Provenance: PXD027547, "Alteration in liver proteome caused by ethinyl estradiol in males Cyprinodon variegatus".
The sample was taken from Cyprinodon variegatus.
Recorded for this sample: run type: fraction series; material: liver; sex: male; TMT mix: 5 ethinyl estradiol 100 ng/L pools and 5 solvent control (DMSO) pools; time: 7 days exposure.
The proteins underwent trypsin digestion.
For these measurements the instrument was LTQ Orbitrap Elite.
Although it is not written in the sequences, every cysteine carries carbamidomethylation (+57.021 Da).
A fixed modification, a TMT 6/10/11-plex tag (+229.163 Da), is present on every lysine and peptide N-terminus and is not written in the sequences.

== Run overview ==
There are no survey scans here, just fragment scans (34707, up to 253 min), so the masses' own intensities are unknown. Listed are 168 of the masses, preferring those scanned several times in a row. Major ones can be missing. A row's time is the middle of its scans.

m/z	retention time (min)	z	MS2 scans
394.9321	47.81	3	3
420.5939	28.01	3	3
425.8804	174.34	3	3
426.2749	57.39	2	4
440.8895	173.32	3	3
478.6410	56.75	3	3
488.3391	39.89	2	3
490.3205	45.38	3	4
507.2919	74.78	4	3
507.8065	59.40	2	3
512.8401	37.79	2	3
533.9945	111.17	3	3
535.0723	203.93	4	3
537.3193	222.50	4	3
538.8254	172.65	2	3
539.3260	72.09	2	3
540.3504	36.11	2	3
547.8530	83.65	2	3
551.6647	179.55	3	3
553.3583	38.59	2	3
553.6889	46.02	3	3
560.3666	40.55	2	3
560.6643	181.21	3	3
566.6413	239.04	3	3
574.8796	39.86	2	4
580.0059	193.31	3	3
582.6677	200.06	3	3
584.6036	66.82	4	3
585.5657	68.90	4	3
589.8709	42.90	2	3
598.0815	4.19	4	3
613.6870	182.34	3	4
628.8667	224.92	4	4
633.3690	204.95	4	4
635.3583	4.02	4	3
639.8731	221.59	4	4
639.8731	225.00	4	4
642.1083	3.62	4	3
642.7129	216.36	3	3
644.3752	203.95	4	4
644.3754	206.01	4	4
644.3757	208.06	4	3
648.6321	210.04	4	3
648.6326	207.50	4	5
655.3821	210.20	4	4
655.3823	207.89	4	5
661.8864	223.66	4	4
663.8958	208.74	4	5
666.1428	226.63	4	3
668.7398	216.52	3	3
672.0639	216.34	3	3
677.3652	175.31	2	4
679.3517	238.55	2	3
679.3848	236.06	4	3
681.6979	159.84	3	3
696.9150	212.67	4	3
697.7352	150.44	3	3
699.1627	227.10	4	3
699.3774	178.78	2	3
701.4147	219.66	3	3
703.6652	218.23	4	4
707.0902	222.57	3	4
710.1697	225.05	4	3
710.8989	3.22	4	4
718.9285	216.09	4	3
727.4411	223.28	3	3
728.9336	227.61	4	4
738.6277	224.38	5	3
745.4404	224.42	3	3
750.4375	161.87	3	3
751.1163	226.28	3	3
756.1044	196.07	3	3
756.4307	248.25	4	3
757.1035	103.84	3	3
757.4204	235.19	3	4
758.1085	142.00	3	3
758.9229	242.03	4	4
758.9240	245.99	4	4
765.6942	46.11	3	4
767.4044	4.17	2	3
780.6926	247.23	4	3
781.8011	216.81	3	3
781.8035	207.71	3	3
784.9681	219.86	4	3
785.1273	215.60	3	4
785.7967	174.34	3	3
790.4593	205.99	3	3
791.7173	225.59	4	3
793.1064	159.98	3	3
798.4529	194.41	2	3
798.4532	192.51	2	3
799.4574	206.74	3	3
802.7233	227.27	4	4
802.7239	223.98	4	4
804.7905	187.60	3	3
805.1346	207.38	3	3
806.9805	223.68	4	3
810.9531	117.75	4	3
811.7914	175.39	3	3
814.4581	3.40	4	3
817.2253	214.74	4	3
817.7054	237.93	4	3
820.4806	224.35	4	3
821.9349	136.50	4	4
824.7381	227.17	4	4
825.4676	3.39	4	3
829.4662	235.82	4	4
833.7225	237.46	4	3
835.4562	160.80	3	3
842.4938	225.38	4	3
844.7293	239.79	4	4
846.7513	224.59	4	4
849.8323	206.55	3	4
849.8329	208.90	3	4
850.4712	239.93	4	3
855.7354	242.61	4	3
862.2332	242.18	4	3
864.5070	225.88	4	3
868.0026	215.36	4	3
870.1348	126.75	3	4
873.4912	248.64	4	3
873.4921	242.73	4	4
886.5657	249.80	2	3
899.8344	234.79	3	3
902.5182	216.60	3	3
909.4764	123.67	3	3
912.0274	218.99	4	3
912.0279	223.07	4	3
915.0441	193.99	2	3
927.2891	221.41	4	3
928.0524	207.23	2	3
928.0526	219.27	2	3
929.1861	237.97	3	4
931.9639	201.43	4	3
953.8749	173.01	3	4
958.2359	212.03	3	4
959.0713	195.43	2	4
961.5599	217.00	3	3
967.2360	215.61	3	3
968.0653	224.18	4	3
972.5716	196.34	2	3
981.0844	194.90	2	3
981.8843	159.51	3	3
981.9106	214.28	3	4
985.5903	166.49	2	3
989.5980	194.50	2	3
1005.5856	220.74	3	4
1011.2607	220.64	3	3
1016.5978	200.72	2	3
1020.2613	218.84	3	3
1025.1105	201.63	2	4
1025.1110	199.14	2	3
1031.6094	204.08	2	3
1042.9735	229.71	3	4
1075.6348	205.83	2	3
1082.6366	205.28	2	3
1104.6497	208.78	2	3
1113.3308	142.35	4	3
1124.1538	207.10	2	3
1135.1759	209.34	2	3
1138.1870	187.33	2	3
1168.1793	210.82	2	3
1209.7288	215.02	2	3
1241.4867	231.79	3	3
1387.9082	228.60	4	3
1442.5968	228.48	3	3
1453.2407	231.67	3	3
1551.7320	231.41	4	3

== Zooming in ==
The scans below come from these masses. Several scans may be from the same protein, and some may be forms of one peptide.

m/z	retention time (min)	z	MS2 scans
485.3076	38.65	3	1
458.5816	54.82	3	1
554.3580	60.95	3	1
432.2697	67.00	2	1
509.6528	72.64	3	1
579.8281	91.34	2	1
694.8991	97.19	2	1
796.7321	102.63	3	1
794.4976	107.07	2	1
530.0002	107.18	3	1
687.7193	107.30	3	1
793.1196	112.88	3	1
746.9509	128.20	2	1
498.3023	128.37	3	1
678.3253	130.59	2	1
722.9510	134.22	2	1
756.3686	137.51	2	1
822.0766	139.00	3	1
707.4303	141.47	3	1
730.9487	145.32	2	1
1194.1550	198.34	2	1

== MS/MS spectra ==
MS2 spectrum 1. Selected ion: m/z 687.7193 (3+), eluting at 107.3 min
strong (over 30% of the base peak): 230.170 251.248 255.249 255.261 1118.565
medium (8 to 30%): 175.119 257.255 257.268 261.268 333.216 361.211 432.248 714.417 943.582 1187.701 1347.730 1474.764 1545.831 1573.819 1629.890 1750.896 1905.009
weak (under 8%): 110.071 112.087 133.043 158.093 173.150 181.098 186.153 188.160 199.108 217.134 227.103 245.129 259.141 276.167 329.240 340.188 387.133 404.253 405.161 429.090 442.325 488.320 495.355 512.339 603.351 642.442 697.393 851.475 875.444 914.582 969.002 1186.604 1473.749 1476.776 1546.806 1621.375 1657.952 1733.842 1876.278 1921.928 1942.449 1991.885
What each peak is: 112.087 imm. R-NH3, 133.043 imm. C(cam), 158.093 y(1)-NH3, 175.119 y(1), 230.170 intact tag, 259.141 y(2)-NH3, 276.167 y(2), 333.216 a(1), 340.188 PEL internal, 361.211 b(1), 387.133 CPE internal, 404.253 a(2), 405.161 PFC internal, 432.248 b(2), 488.320 y(4), 512.339 PGK internal, 697.393 y(6)-NH3, 714.417 y(6), 943.582 b(5), 1118.565 y(9), 1187.701 b(7), 1347.730 b(8), 1545.831 a(10), 1573.819 b(10), 1629.890 y(12)
Potential peptides:
- MAPGKPFCPELVTR (confidence 99%)

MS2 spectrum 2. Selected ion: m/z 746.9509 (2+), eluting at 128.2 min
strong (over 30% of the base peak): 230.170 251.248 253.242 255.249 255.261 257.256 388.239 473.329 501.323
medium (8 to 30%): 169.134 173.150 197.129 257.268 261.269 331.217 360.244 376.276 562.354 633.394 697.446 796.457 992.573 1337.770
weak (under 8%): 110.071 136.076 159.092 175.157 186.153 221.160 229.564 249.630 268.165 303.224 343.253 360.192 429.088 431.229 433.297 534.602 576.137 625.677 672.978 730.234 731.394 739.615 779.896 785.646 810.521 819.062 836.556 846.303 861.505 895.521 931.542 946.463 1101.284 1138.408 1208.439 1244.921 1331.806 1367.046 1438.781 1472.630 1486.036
What each peak is: 136.076 imm. Y, 159.092 imm. W, 230.170 intact tag, 268.165 GIP internal, 303.224 a(1), 331.217 b(1), 360.192 PVY internal, 360.244 a(2), 376.276 y(1), 388.239 b(2), 431.229 PVYA internal, 473.329 a(3), 501.323 b(3), 562.354 y(2), 633.394 y(3), 697.446 b(5), 796.457 y(4), 895.521 y(5), 931.542 b(7), 992.573 y(6)
Potential peptides:
- TGIPVYAWK (confidence 99%)

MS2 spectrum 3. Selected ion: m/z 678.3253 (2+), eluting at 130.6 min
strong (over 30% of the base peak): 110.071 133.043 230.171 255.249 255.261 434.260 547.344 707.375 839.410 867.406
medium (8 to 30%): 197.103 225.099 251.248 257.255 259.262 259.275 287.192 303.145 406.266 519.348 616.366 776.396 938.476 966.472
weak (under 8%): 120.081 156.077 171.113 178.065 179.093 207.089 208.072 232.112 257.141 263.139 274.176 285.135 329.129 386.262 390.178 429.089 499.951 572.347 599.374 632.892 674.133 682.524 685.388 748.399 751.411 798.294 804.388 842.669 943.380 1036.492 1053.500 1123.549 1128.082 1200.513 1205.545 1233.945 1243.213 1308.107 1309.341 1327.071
What each peak is: 110.071 imm. H, 120.081 imm. F, 133.043 imm. C(cam), 197.103 SH-CO internal, 207.089 SH-H2O internal, 225.099 SH internal, 230.171 intact tag, 285.135 y(2)-H2O, 287.192 b(1), 303.145 y(2), 390.178 y(3), 406.266 a(2), 434.260 b(2), 519.348 a(3), 547.344 b(3), 707.375 b(4), 839.410 a(5), 867.406 b(5), 938.476 a(6), 966.472 b(6), 1053.500 b(7)
Potential peptides:
- GFLCCVSHF (confidence 99%)

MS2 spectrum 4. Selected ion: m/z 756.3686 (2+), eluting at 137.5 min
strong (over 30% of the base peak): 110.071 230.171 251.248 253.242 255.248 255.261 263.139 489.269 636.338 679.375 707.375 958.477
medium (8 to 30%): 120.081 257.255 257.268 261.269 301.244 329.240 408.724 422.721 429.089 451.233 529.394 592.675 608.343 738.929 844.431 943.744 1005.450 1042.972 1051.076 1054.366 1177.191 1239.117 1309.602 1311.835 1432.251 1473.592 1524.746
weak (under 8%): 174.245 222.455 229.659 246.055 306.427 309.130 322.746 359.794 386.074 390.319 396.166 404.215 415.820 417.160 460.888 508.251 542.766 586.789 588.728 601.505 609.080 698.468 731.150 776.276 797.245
What each peak is: 110.071 imm. H, 120.081 imm. F, 230.171 intact tag, 263.139 y(2), 301.244 a(1), 309.130 HGGG internal, 329.240 b(1), 451.233 b(6)++, 489.269 b(2), 508.251 b(8)++, 542.766 b(9)-H2O++, 608.343 a(3), 636.338 b(3), 707.375 b(4), 844.431 b(5), 958.477 b(7), 1005.450 y(10)-H2O
Potential peptides:
- VCFAHGGGSFPF (confidence 99%)

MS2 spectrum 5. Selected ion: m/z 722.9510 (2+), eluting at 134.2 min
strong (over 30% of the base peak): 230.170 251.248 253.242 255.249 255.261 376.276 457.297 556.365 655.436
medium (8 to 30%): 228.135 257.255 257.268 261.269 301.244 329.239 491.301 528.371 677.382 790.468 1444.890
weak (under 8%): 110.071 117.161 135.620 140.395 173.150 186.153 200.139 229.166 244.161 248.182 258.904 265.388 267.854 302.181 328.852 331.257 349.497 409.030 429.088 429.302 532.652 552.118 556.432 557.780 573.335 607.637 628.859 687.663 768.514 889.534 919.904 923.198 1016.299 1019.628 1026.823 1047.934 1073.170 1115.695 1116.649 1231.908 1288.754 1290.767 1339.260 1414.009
What each peak is: 230.170 intact tag, 301.244 a(1), 329.239 b(1), 376.276 y(1), 429.302 a(2), 457.297 b(2), 491.301 y(2), 528.371 a(3), 556.365 b(3), 655.436 b(4), 677.382 y(3), 768.514 b(5), 790.468 y(4), 889.534 y(5), 1444.890 p
Potential peptides:
- VQVVLWDK (confidence 99%)

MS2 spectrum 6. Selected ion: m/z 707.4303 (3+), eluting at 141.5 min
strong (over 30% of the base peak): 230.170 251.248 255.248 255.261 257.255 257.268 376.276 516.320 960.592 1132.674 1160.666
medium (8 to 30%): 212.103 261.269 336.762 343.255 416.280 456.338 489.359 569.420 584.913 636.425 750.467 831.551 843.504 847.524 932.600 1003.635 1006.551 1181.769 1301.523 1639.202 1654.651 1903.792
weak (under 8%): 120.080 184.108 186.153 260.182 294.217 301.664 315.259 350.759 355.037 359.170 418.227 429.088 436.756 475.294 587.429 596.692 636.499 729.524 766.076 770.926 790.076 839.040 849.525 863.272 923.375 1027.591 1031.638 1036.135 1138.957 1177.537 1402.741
What each peak is: 120.080 imm. F, 230.170 intact tag, 294.217 b(1)++, 350.759 b(2)++, 359.170 PNF internal, 376.276 y(1), 416.280 b(3)++, 489.359 y(2), 516.320 b(5)++, 587.429 b(1), 636.425 y(3), 750.467 y(4), 831.551 b(3), 847.524 y(5), 932.600 a(4), 960.592 b(4), 1003.635 a(5), 1031.638 b(5), 1132.674 a(6), 1160.666 b(6), 1402.741 y(10)-H2O
Potential peptides:
- KLMEAELPNFLK (confidence 99%)

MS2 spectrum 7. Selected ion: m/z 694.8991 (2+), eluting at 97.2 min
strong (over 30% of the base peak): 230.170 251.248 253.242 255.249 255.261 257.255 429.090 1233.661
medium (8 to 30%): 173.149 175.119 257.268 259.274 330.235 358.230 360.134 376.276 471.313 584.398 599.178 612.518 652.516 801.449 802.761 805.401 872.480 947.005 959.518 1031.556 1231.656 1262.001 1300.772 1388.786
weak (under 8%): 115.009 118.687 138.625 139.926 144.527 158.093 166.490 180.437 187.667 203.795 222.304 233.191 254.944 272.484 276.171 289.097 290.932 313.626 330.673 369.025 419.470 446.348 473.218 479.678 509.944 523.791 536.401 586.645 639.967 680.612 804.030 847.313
What each peak is: 158.093 y(1)-NH3, 175.119 y(1), 230.170 intact tag, 330.235 a(1), 358.230 b(1), 471.313 b(2), 584.398 b(3), 801.449 b(5), 805.401 y(8), 872.480 b(6), 1388.786 p
Potential peptides:
- QLLCGAAIGTR (confidence 90%)

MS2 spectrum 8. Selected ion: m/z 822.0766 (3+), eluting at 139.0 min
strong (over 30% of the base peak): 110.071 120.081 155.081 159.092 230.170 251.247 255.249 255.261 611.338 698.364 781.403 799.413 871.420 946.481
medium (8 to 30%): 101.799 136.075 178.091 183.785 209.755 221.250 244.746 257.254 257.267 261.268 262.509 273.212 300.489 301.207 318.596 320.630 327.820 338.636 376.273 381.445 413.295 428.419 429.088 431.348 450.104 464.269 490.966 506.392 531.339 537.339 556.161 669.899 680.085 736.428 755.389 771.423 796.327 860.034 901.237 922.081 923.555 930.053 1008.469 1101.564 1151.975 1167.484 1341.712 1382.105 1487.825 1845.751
What each peak is: 110.071 imm. H, 120.081 imm. F, 136.075 imm. Y, 159.092 imm. W, 230.170 intact tag, 273.212 a(1), 301.207 b(1), 376.273 y(1), 464.269 b(2), 611.338 b(3), 698.364 b(4), 771.423 a(5), 781.403 b(5)-H2O, 799.413 b(5), 871.420 y(5), 946.481 b(6), 1008.469 y(6)
Potential peptides:
- AYFSTFPGVWAHGDYCK (confidence 99%)

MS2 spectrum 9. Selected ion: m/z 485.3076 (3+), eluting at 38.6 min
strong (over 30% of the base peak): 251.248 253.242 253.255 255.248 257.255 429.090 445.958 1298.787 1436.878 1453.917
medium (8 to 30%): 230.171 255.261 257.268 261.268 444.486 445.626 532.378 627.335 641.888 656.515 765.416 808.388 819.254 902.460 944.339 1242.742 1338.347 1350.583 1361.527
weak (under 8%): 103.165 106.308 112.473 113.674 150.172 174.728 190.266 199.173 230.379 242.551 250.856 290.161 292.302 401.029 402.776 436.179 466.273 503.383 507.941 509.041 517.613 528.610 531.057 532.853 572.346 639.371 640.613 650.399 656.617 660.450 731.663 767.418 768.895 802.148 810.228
What each peak is: nothing assigned
Potential peptides: not identified

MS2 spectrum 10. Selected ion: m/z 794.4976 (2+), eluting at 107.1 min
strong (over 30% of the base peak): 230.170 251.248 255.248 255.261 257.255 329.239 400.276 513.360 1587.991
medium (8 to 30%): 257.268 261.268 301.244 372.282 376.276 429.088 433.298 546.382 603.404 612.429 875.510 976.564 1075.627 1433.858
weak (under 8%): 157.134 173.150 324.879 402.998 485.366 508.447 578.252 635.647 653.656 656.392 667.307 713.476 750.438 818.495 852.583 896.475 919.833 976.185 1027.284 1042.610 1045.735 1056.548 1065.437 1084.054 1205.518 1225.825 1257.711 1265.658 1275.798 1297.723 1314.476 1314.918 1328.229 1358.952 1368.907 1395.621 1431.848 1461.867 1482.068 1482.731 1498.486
What each peak is: 230.170 intact tag, 301.244 a(1), 329.239 b(1), 372.282 a(2), 376.276 y(1), 400.276 b(2), 433.298 y(2), 485.366 a(3), 513.360 b(3), 546.382 y(3), 603.404 y(4), 612.429 b(4), 713.476 b(5), 818.495 y(7), 875.510 y(8), 976.564 y(9), 1042.610 b(10), 1075.627 y(10), 1587.991 p
Potential peptides:
- VAIVTGGGTGIGK (confidence 99%)

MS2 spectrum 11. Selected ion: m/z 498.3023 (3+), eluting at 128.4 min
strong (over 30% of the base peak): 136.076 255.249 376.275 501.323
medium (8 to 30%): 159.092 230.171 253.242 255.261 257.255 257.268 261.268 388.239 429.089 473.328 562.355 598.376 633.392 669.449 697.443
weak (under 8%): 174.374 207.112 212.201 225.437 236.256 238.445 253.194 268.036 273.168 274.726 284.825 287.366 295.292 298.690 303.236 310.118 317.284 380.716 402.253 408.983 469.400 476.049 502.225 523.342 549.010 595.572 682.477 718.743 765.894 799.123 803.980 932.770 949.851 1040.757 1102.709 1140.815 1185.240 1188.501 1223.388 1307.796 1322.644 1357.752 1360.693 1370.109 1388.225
The same neutral mass as scan 2, at another charge and at about the same time. Shared peaks include scan 2's b(2), b(3), b(5), y(1), y(2) and y(3).
What each peak is: 136.076 imm. Y, 159.092 imm. W, 230.171 intact tag, 273.168 y(2)-NH3++, 376.275 y(1), 388.239 b(2), 473.328 a(3), 501.323 b(3), 562.355 y(2), 598.376 b(4), 633.392 y(3), 669.449 a(5), 697.443 b(5)
Potential peptides:
- TGIPVYAWK (confidence 99%)

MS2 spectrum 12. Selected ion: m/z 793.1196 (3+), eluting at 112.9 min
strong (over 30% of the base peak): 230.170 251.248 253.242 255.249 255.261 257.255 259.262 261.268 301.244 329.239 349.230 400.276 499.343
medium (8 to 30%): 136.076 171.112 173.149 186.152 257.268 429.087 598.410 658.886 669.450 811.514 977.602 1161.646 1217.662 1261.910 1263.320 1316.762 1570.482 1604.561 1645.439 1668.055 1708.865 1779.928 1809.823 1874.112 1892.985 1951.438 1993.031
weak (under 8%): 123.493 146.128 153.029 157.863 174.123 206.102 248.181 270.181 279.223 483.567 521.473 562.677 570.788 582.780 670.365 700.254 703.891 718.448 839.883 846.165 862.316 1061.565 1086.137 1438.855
What each peak is: 136.076 imm. Y, 230.170 intact tag, 270.181 AVV internal, 301.244 a(1), 329.239 b(1), 400.276 b(2), 499.343 b(3), 598.410 b(4), 658.886 y(10)++, 669.450 b(5), 1061.565 b(9), 1217.662 b(11), 1316.762 y(10), 1779.928 y(15)
Potential peptides:
- VAVVAGYGDVGKGCVQALR (confidence 90%)

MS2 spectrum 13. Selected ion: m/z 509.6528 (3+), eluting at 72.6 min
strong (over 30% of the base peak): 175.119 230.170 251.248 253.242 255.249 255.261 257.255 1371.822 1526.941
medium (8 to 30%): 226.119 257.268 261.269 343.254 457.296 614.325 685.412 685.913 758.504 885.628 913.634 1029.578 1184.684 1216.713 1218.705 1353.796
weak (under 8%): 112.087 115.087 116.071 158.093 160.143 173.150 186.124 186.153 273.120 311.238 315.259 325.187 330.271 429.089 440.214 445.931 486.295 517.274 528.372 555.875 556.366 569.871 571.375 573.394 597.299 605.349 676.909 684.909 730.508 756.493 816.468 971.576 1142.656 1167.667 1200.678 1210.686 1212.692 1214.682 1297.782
What each peak is: 112.087 imm. R-NH3, 158.093 y(1)-NH3, 175.119 y(1), 230.170 intact tag, 273.120 y(2)-NH3, 315.259 a(1), 343.254 b(1), 457.296 b(2), 486.295 y(6)++, 517.274 y(4), 528.372 a(3), 556.366 b(3), 569.871 b(6)++, 597.299 y(5)-NH3, 614.325 y(5), 971.576 y(6), 1167.667 y(8)-NH3, 1184.684 y(8), 1526.941 p
Potential peptides:
- INVKPQVDR (confidence 99%)

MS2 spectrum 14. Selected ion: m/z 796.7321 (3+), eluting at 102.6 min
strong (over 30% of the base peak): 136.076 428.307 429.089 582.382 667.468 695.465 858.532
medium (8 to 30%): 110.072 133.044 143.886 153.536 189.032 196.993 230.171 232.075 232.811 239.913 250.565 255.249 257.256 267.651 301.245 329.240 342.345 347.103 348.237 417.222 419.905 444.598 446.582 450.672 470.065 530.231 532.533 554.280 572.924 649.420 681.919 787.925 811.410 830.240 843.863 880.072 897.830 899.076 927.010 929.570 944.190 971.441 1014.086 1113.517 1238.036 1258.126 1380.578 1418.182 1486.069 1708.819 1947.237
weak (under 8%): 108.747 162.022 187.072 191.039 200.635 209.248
What each peak is: 110.072 imm. H, 133.044 imm. C(cam), 136.076 imm. Y, 187.072 GE internal, 230.171 intact tag, 232.075 AC internal, 301.245 a(1), 329.240 b(1), 347.103 CGE internal, 417.222 y(4), 428.307 b(2), 554.280 y(5), 582.382 b(4), 667.468 a(5), 695.465 b(5), 811.410 y(8), 858.532 b(6), 929.570 b(7), 971.441 y(9), 1113.517 y(11)
Potential peptides:
- VVPGLYACGEAACASVHGANR (confidence 99%)

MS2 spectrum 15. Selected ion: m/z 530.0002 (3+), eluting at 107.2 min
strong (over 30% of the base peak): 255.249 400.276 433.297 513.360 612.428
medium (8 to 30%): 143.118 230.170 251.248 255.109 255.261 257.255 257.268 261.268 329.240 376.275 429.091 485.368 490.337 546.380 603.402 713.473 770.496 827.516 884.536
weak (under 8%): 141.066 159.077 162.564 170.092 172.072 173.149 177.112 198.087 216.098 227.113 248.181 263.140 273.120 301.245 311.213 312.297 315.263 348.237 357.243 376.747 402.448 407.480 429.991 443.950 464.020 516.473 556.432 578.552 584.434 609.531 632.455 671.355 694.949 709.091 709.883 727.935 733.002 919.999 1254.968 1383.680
The same neutral mass as scan 10, in a different charge state and at about the same time. The peaks in common include that scan's b(2), b(3), b(4), b(5), y(1), y(2), y(3) and y(4).
What each peak is: 141.066 TG-H2O internal, 159.077 TG internal, 172.072 GGG internal, 198.087 TGG-H2O internal, 216.098 TGG internal, 230.170 intact tag, 273.120 TGGG internal, 301.245 a(1), 329.240 b(1), 376.275 y(1), 400.276 b(2), 433.297 y(2), 485.368 a(3), 513.360 b(3), 546.380 y(3), 584.434 a(4), 603.402 y(4), 612.428 b(4), 713.473 b(5), 770.496 b(6), 827.516 b(7), 884.536 b(8)
Potential peptides:
- VAIVTGGGTGIGK (confidence 99%)

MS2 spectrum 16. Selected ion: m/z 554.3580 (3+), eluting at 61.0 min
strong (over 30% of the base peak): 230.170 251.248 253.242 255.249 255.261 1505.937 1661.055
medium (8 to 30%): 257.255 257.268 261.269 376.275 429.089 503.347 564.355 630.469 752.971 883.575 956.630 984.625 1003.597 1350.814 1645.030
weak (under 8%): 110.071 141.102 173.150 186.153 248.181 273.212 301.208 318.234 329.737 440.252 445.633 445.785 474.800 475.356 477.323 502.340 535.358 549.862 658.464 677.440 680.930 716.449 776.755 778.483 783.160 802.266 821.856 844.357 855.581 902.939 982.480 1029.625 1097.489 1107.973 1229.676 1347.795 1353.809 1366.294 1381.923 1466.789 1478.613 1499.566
What each peak is: 230.170 intact tag, 273.212 a(1), 301.208 b(1), 329.737 b(2)++, 376.275 y(1), 477.323 y(2), 564.355 y(3), 630.469 a(2), 658.464 b(2), 677.440 y(4), 680.930 y(8)++, 778.483 y(5), 855.581 a(4), 883.575 b(4), 956.630 a(5), 984.625 b(5), 1003.597 y(7), 1661.055 p
Potential peptides:
- AKPQTISTK (confidence 99%)

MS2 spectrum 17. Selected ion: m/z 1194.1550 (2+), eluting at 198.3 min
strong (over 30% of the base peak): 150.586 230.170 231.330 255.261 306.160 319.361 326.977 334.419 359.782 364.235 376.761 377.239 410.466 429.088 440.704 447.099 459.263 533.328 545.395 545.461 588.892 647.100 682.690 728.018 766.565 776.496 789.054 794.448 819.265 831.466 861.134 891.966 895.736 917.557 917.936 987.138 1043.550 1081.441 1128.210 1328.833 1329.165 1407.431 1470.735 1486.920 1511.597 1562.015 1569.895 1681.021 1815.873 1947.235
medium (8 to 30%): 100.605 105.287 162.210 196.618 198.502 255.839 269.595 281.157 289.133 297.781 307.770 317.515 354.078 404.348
What each peak is: 230.170 intact tag, 289.133 y(2)-NH3, 306.160 y(2), 377.239 b(1), 533.328 b(3), 831.466 y(7), 917.557 b(7), 1043.550 y(9), 1470.735 y(13)
Potential peptides:
- FVGLGTLPMQAPDLAVLEMR (confidence 90%)

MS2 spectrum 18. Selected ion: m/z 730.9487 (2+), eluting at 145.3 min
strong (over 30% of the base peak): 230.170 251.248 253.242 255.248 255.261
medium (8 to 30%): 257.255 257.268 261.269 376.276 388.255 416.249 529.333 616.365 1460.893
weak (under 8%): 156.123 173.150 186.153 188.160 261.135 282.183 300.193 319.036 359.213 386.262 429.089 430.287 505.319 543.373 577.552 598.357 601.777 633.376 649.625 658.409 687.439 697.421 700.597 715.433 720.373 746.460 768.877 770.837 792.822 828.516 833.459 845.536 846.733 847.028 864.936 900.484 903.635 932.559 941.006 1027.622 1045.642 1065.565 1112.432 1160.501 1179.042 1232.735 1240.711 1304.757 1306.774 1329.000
What each peak is: 230.170 intact tag, 282.183 LSV-H2O internal, 300.193 LSV internal, 376.276 y(1), 388.255 a(1), 416.249 b(1), 505.319 y(2), 529.333 b(2), 598.357 b(3)-H2O, 616.365 b(3), 633.376 y(3), 687.439 a(4), 697.421 b(4)-H2O, 715.433 b(4), 746.460 y(4), 828.516 b(5), 845.536 y(5), 932.559 y(6), 1045.642 y(7), 1460.893 p
Potential peptides:
- WLSVLQEK (confidence 99%)

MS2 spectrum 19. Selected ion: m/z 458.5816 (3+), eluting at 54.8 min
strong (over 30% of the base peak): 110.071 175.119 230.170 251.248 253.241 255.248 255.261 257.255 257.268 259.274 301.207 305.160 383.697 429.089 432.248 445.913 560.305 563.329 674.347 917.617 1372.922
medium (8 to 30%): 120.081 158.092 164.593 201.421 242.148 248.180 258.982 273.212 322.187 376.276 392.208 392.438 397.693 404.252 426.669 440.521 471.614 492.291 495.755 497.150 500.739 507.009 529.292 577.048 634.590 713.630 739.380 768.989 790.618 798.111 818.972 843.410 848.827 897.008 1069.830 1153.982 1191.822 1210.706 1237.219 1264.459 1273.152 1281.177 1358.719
What each peak is: 110.071 imm. H, 120.081 imm. F, 158.092 y(1)-NH3, 175.119 y(1), 230.170 intact tag, 242.148 AAV internal, 273.212 a(1), 301.207 b(1), 305.160 y(2)-NH3, 322.187 y(2), 397.693 b(5)-NH3++, 404.252 a(2), 432.248 b(2), 492.291 y(4), 560.305 b(3), 563.329 y(5), 674.347 b(4)
Potential peptides:
- AMQNHAAVFR (confidence 99%)

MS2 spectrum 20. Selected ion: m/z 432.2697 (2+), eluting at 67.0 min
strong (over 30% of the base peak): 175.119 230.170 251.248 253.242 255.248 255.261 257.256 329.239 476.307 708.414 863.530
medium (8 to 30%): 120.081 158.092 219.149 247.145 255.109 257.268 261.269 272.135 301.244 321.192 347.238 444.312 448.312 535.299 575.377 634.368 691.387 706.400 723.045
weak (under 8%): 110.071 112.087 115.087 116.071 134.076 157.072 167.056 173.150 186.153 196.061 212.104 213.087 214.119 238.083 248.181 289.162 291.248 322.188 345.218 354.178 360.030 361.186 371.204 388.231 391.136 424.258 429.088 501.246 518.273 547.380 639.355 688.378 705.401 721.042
What each peak is: nothing assigned
Potential peptides: unassigned

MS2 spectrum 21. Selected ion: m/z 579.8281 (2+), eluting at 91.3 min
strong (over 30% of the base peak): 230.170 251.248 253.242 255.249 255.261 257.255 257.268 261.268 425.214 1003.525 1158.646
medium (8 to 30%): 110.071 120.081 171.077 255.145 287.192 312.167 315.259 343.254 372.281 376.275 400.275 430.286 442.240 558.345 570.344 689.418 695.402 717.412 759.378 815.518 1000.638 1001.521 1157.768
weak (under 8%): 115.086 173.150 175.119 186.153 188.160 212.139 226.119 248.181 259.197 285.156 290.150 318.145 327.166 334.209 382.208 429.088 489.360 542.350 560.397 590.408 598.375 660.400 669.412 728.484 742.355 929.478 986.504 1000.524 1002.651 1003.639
What each peak is: 175.119 y(1), 230.170 intact tag, 255.145 y(2)-NH3, 259.197 a(1), 287.192 b(1), 312.167 y(3)-NH3, 372.281 a(2), 400.275 b(2), 425.214 y(4)-NH3, 442.240 y(4), 689.418 a(5), 717.412 b(5), 742.355 y(7)-NH3, 759.378 y(7), 1158.646 p
Potential peptides:
- GIPGYP[Oxidation]GPR (confidence 40%)

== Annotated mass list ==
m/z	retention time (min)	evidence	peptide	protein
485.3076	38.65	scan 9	unassigned	-
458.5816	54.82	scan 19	AMQNHAAVFR	Succinate dehydrogenase [ubiquinone] flavoprotein subunit, mitochondrial (A0A3Q2DQ87)
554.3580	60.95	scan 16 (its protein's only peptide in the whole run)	AKPQTISTK	Protein tyrosine kinase 7 (inactive) (A0A3Q2D461) (rests on one peptide)
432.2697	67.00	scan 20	unassigned	-
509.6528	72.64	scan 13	INVKPQVDR	adenosylhomocysteinase (A0A3Q2DK66)
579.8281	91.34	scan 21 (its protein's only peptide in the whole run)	GIPGYP[Oxidation]GPR (only a guess)	Collagen type IV alpha 6 chain (A0A3Q2G1V0), if the peptide is right (rests on one peptide)
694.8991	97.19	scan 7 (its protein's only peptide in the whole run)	QLLCGAAIGTR	IMPDH (rests on one peptide)
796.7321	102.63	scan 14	VVPGLYACGEAACASVHGANR	Succinate dehydrogenase [ubiquinone] flavoprotein subunit, mitochondrial (A0A3Q2DQ87)
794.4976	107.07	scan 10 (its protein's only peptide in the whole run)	VAIVTGGGTGIGK	Peroxisomal trans-2-enoyl-CoA reductase (A0A3Q2E876) (rests on one peptide)
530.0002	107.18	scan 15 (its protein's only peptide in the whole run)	VAIVTGGGTGIGK	Peroxisomal trans-2-enoyl-CoA reductase (A0A3Q2E876) (rests on one peptide)
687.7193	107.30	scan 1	MAPGKPFCPELVTR	Acetoacetyl-CoA synthetase (A0A3Q2CVV0)
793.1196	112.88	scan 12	VAVVAGYGDVGKGCVQALR	adenosylhomocysteinase (A0A3Q2DK66)
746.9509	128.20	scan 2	TGIPVYAWK	adenosylhomocysteinase (A0A3Q2DK66)
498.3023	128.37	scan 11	TGIPVYAWK	adenosylhomocysteinase (A0A3Q2DK66)
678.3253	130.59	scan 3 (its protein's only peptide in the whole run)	GFLCCVSHF	Uncharacterized protein (A0A3Q2E5J8) (rests on one peptide)
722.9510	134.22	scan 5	VQVVLWDK	Renalase, FAD-dependent amine oxidase (A0A3Q2FGM8)
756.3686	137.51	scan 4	VCFAHGGGSFPF	2-amino-3-carboxymuconate-6-semialdehyde decarboxylase (A0A3Q2EHB3)
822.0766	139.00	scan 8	AYFSTFPGVWAHGDYCK	Acetoacetyl-CoA synthetase (A0A3Q2CVV0)
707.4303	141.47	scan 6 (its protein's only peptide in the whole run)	KLMEAELPNFLK	Protein S100 (A0A3Q2DKC3) (rests on one peptide)
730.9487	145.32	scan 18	WLSVLQEK	Acetoacetyl-CoA synthetase (A0A3Q2CVV0)
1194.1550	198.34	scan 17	FVGLGTLPMQAPDLAVLEMR	2-amino-3-carboxymuconate-6-semialdehyde decarboxylase (A0A3Q2EHB3)

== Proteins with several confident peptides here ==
- Scans 1, 8 and 18: 3 peptides of Acetoacetyl-CoA synthetase (A0A3Q2CVV0). These scans cover residues 389-396, 515-531 and 594-607 of its 677 residues.
- Scans 2, 11, 12 and 13: 3 peptides of adenosylhomocysteinase (A0A3Q2DK66). These scans cover residues 95-103, 216-234 and 320-328 of its 433 residues.
- Scans 4 and 17: 2 peptides of 2-amino-3-carboxymuconate-6-semialdehyde decarboxylase (A0A3Q2EHB3). These scans cover residues 111-130 and 220-231 of its 336 residues.
- Scans 14 and 19: 2 peptides of Succinate dehydrogenase [ubiquinone] flavoprotein subunit, mitochondrial (A0A3Q2DQ87). These scans cover residues 430-450 and 517-526 of its 663 residues.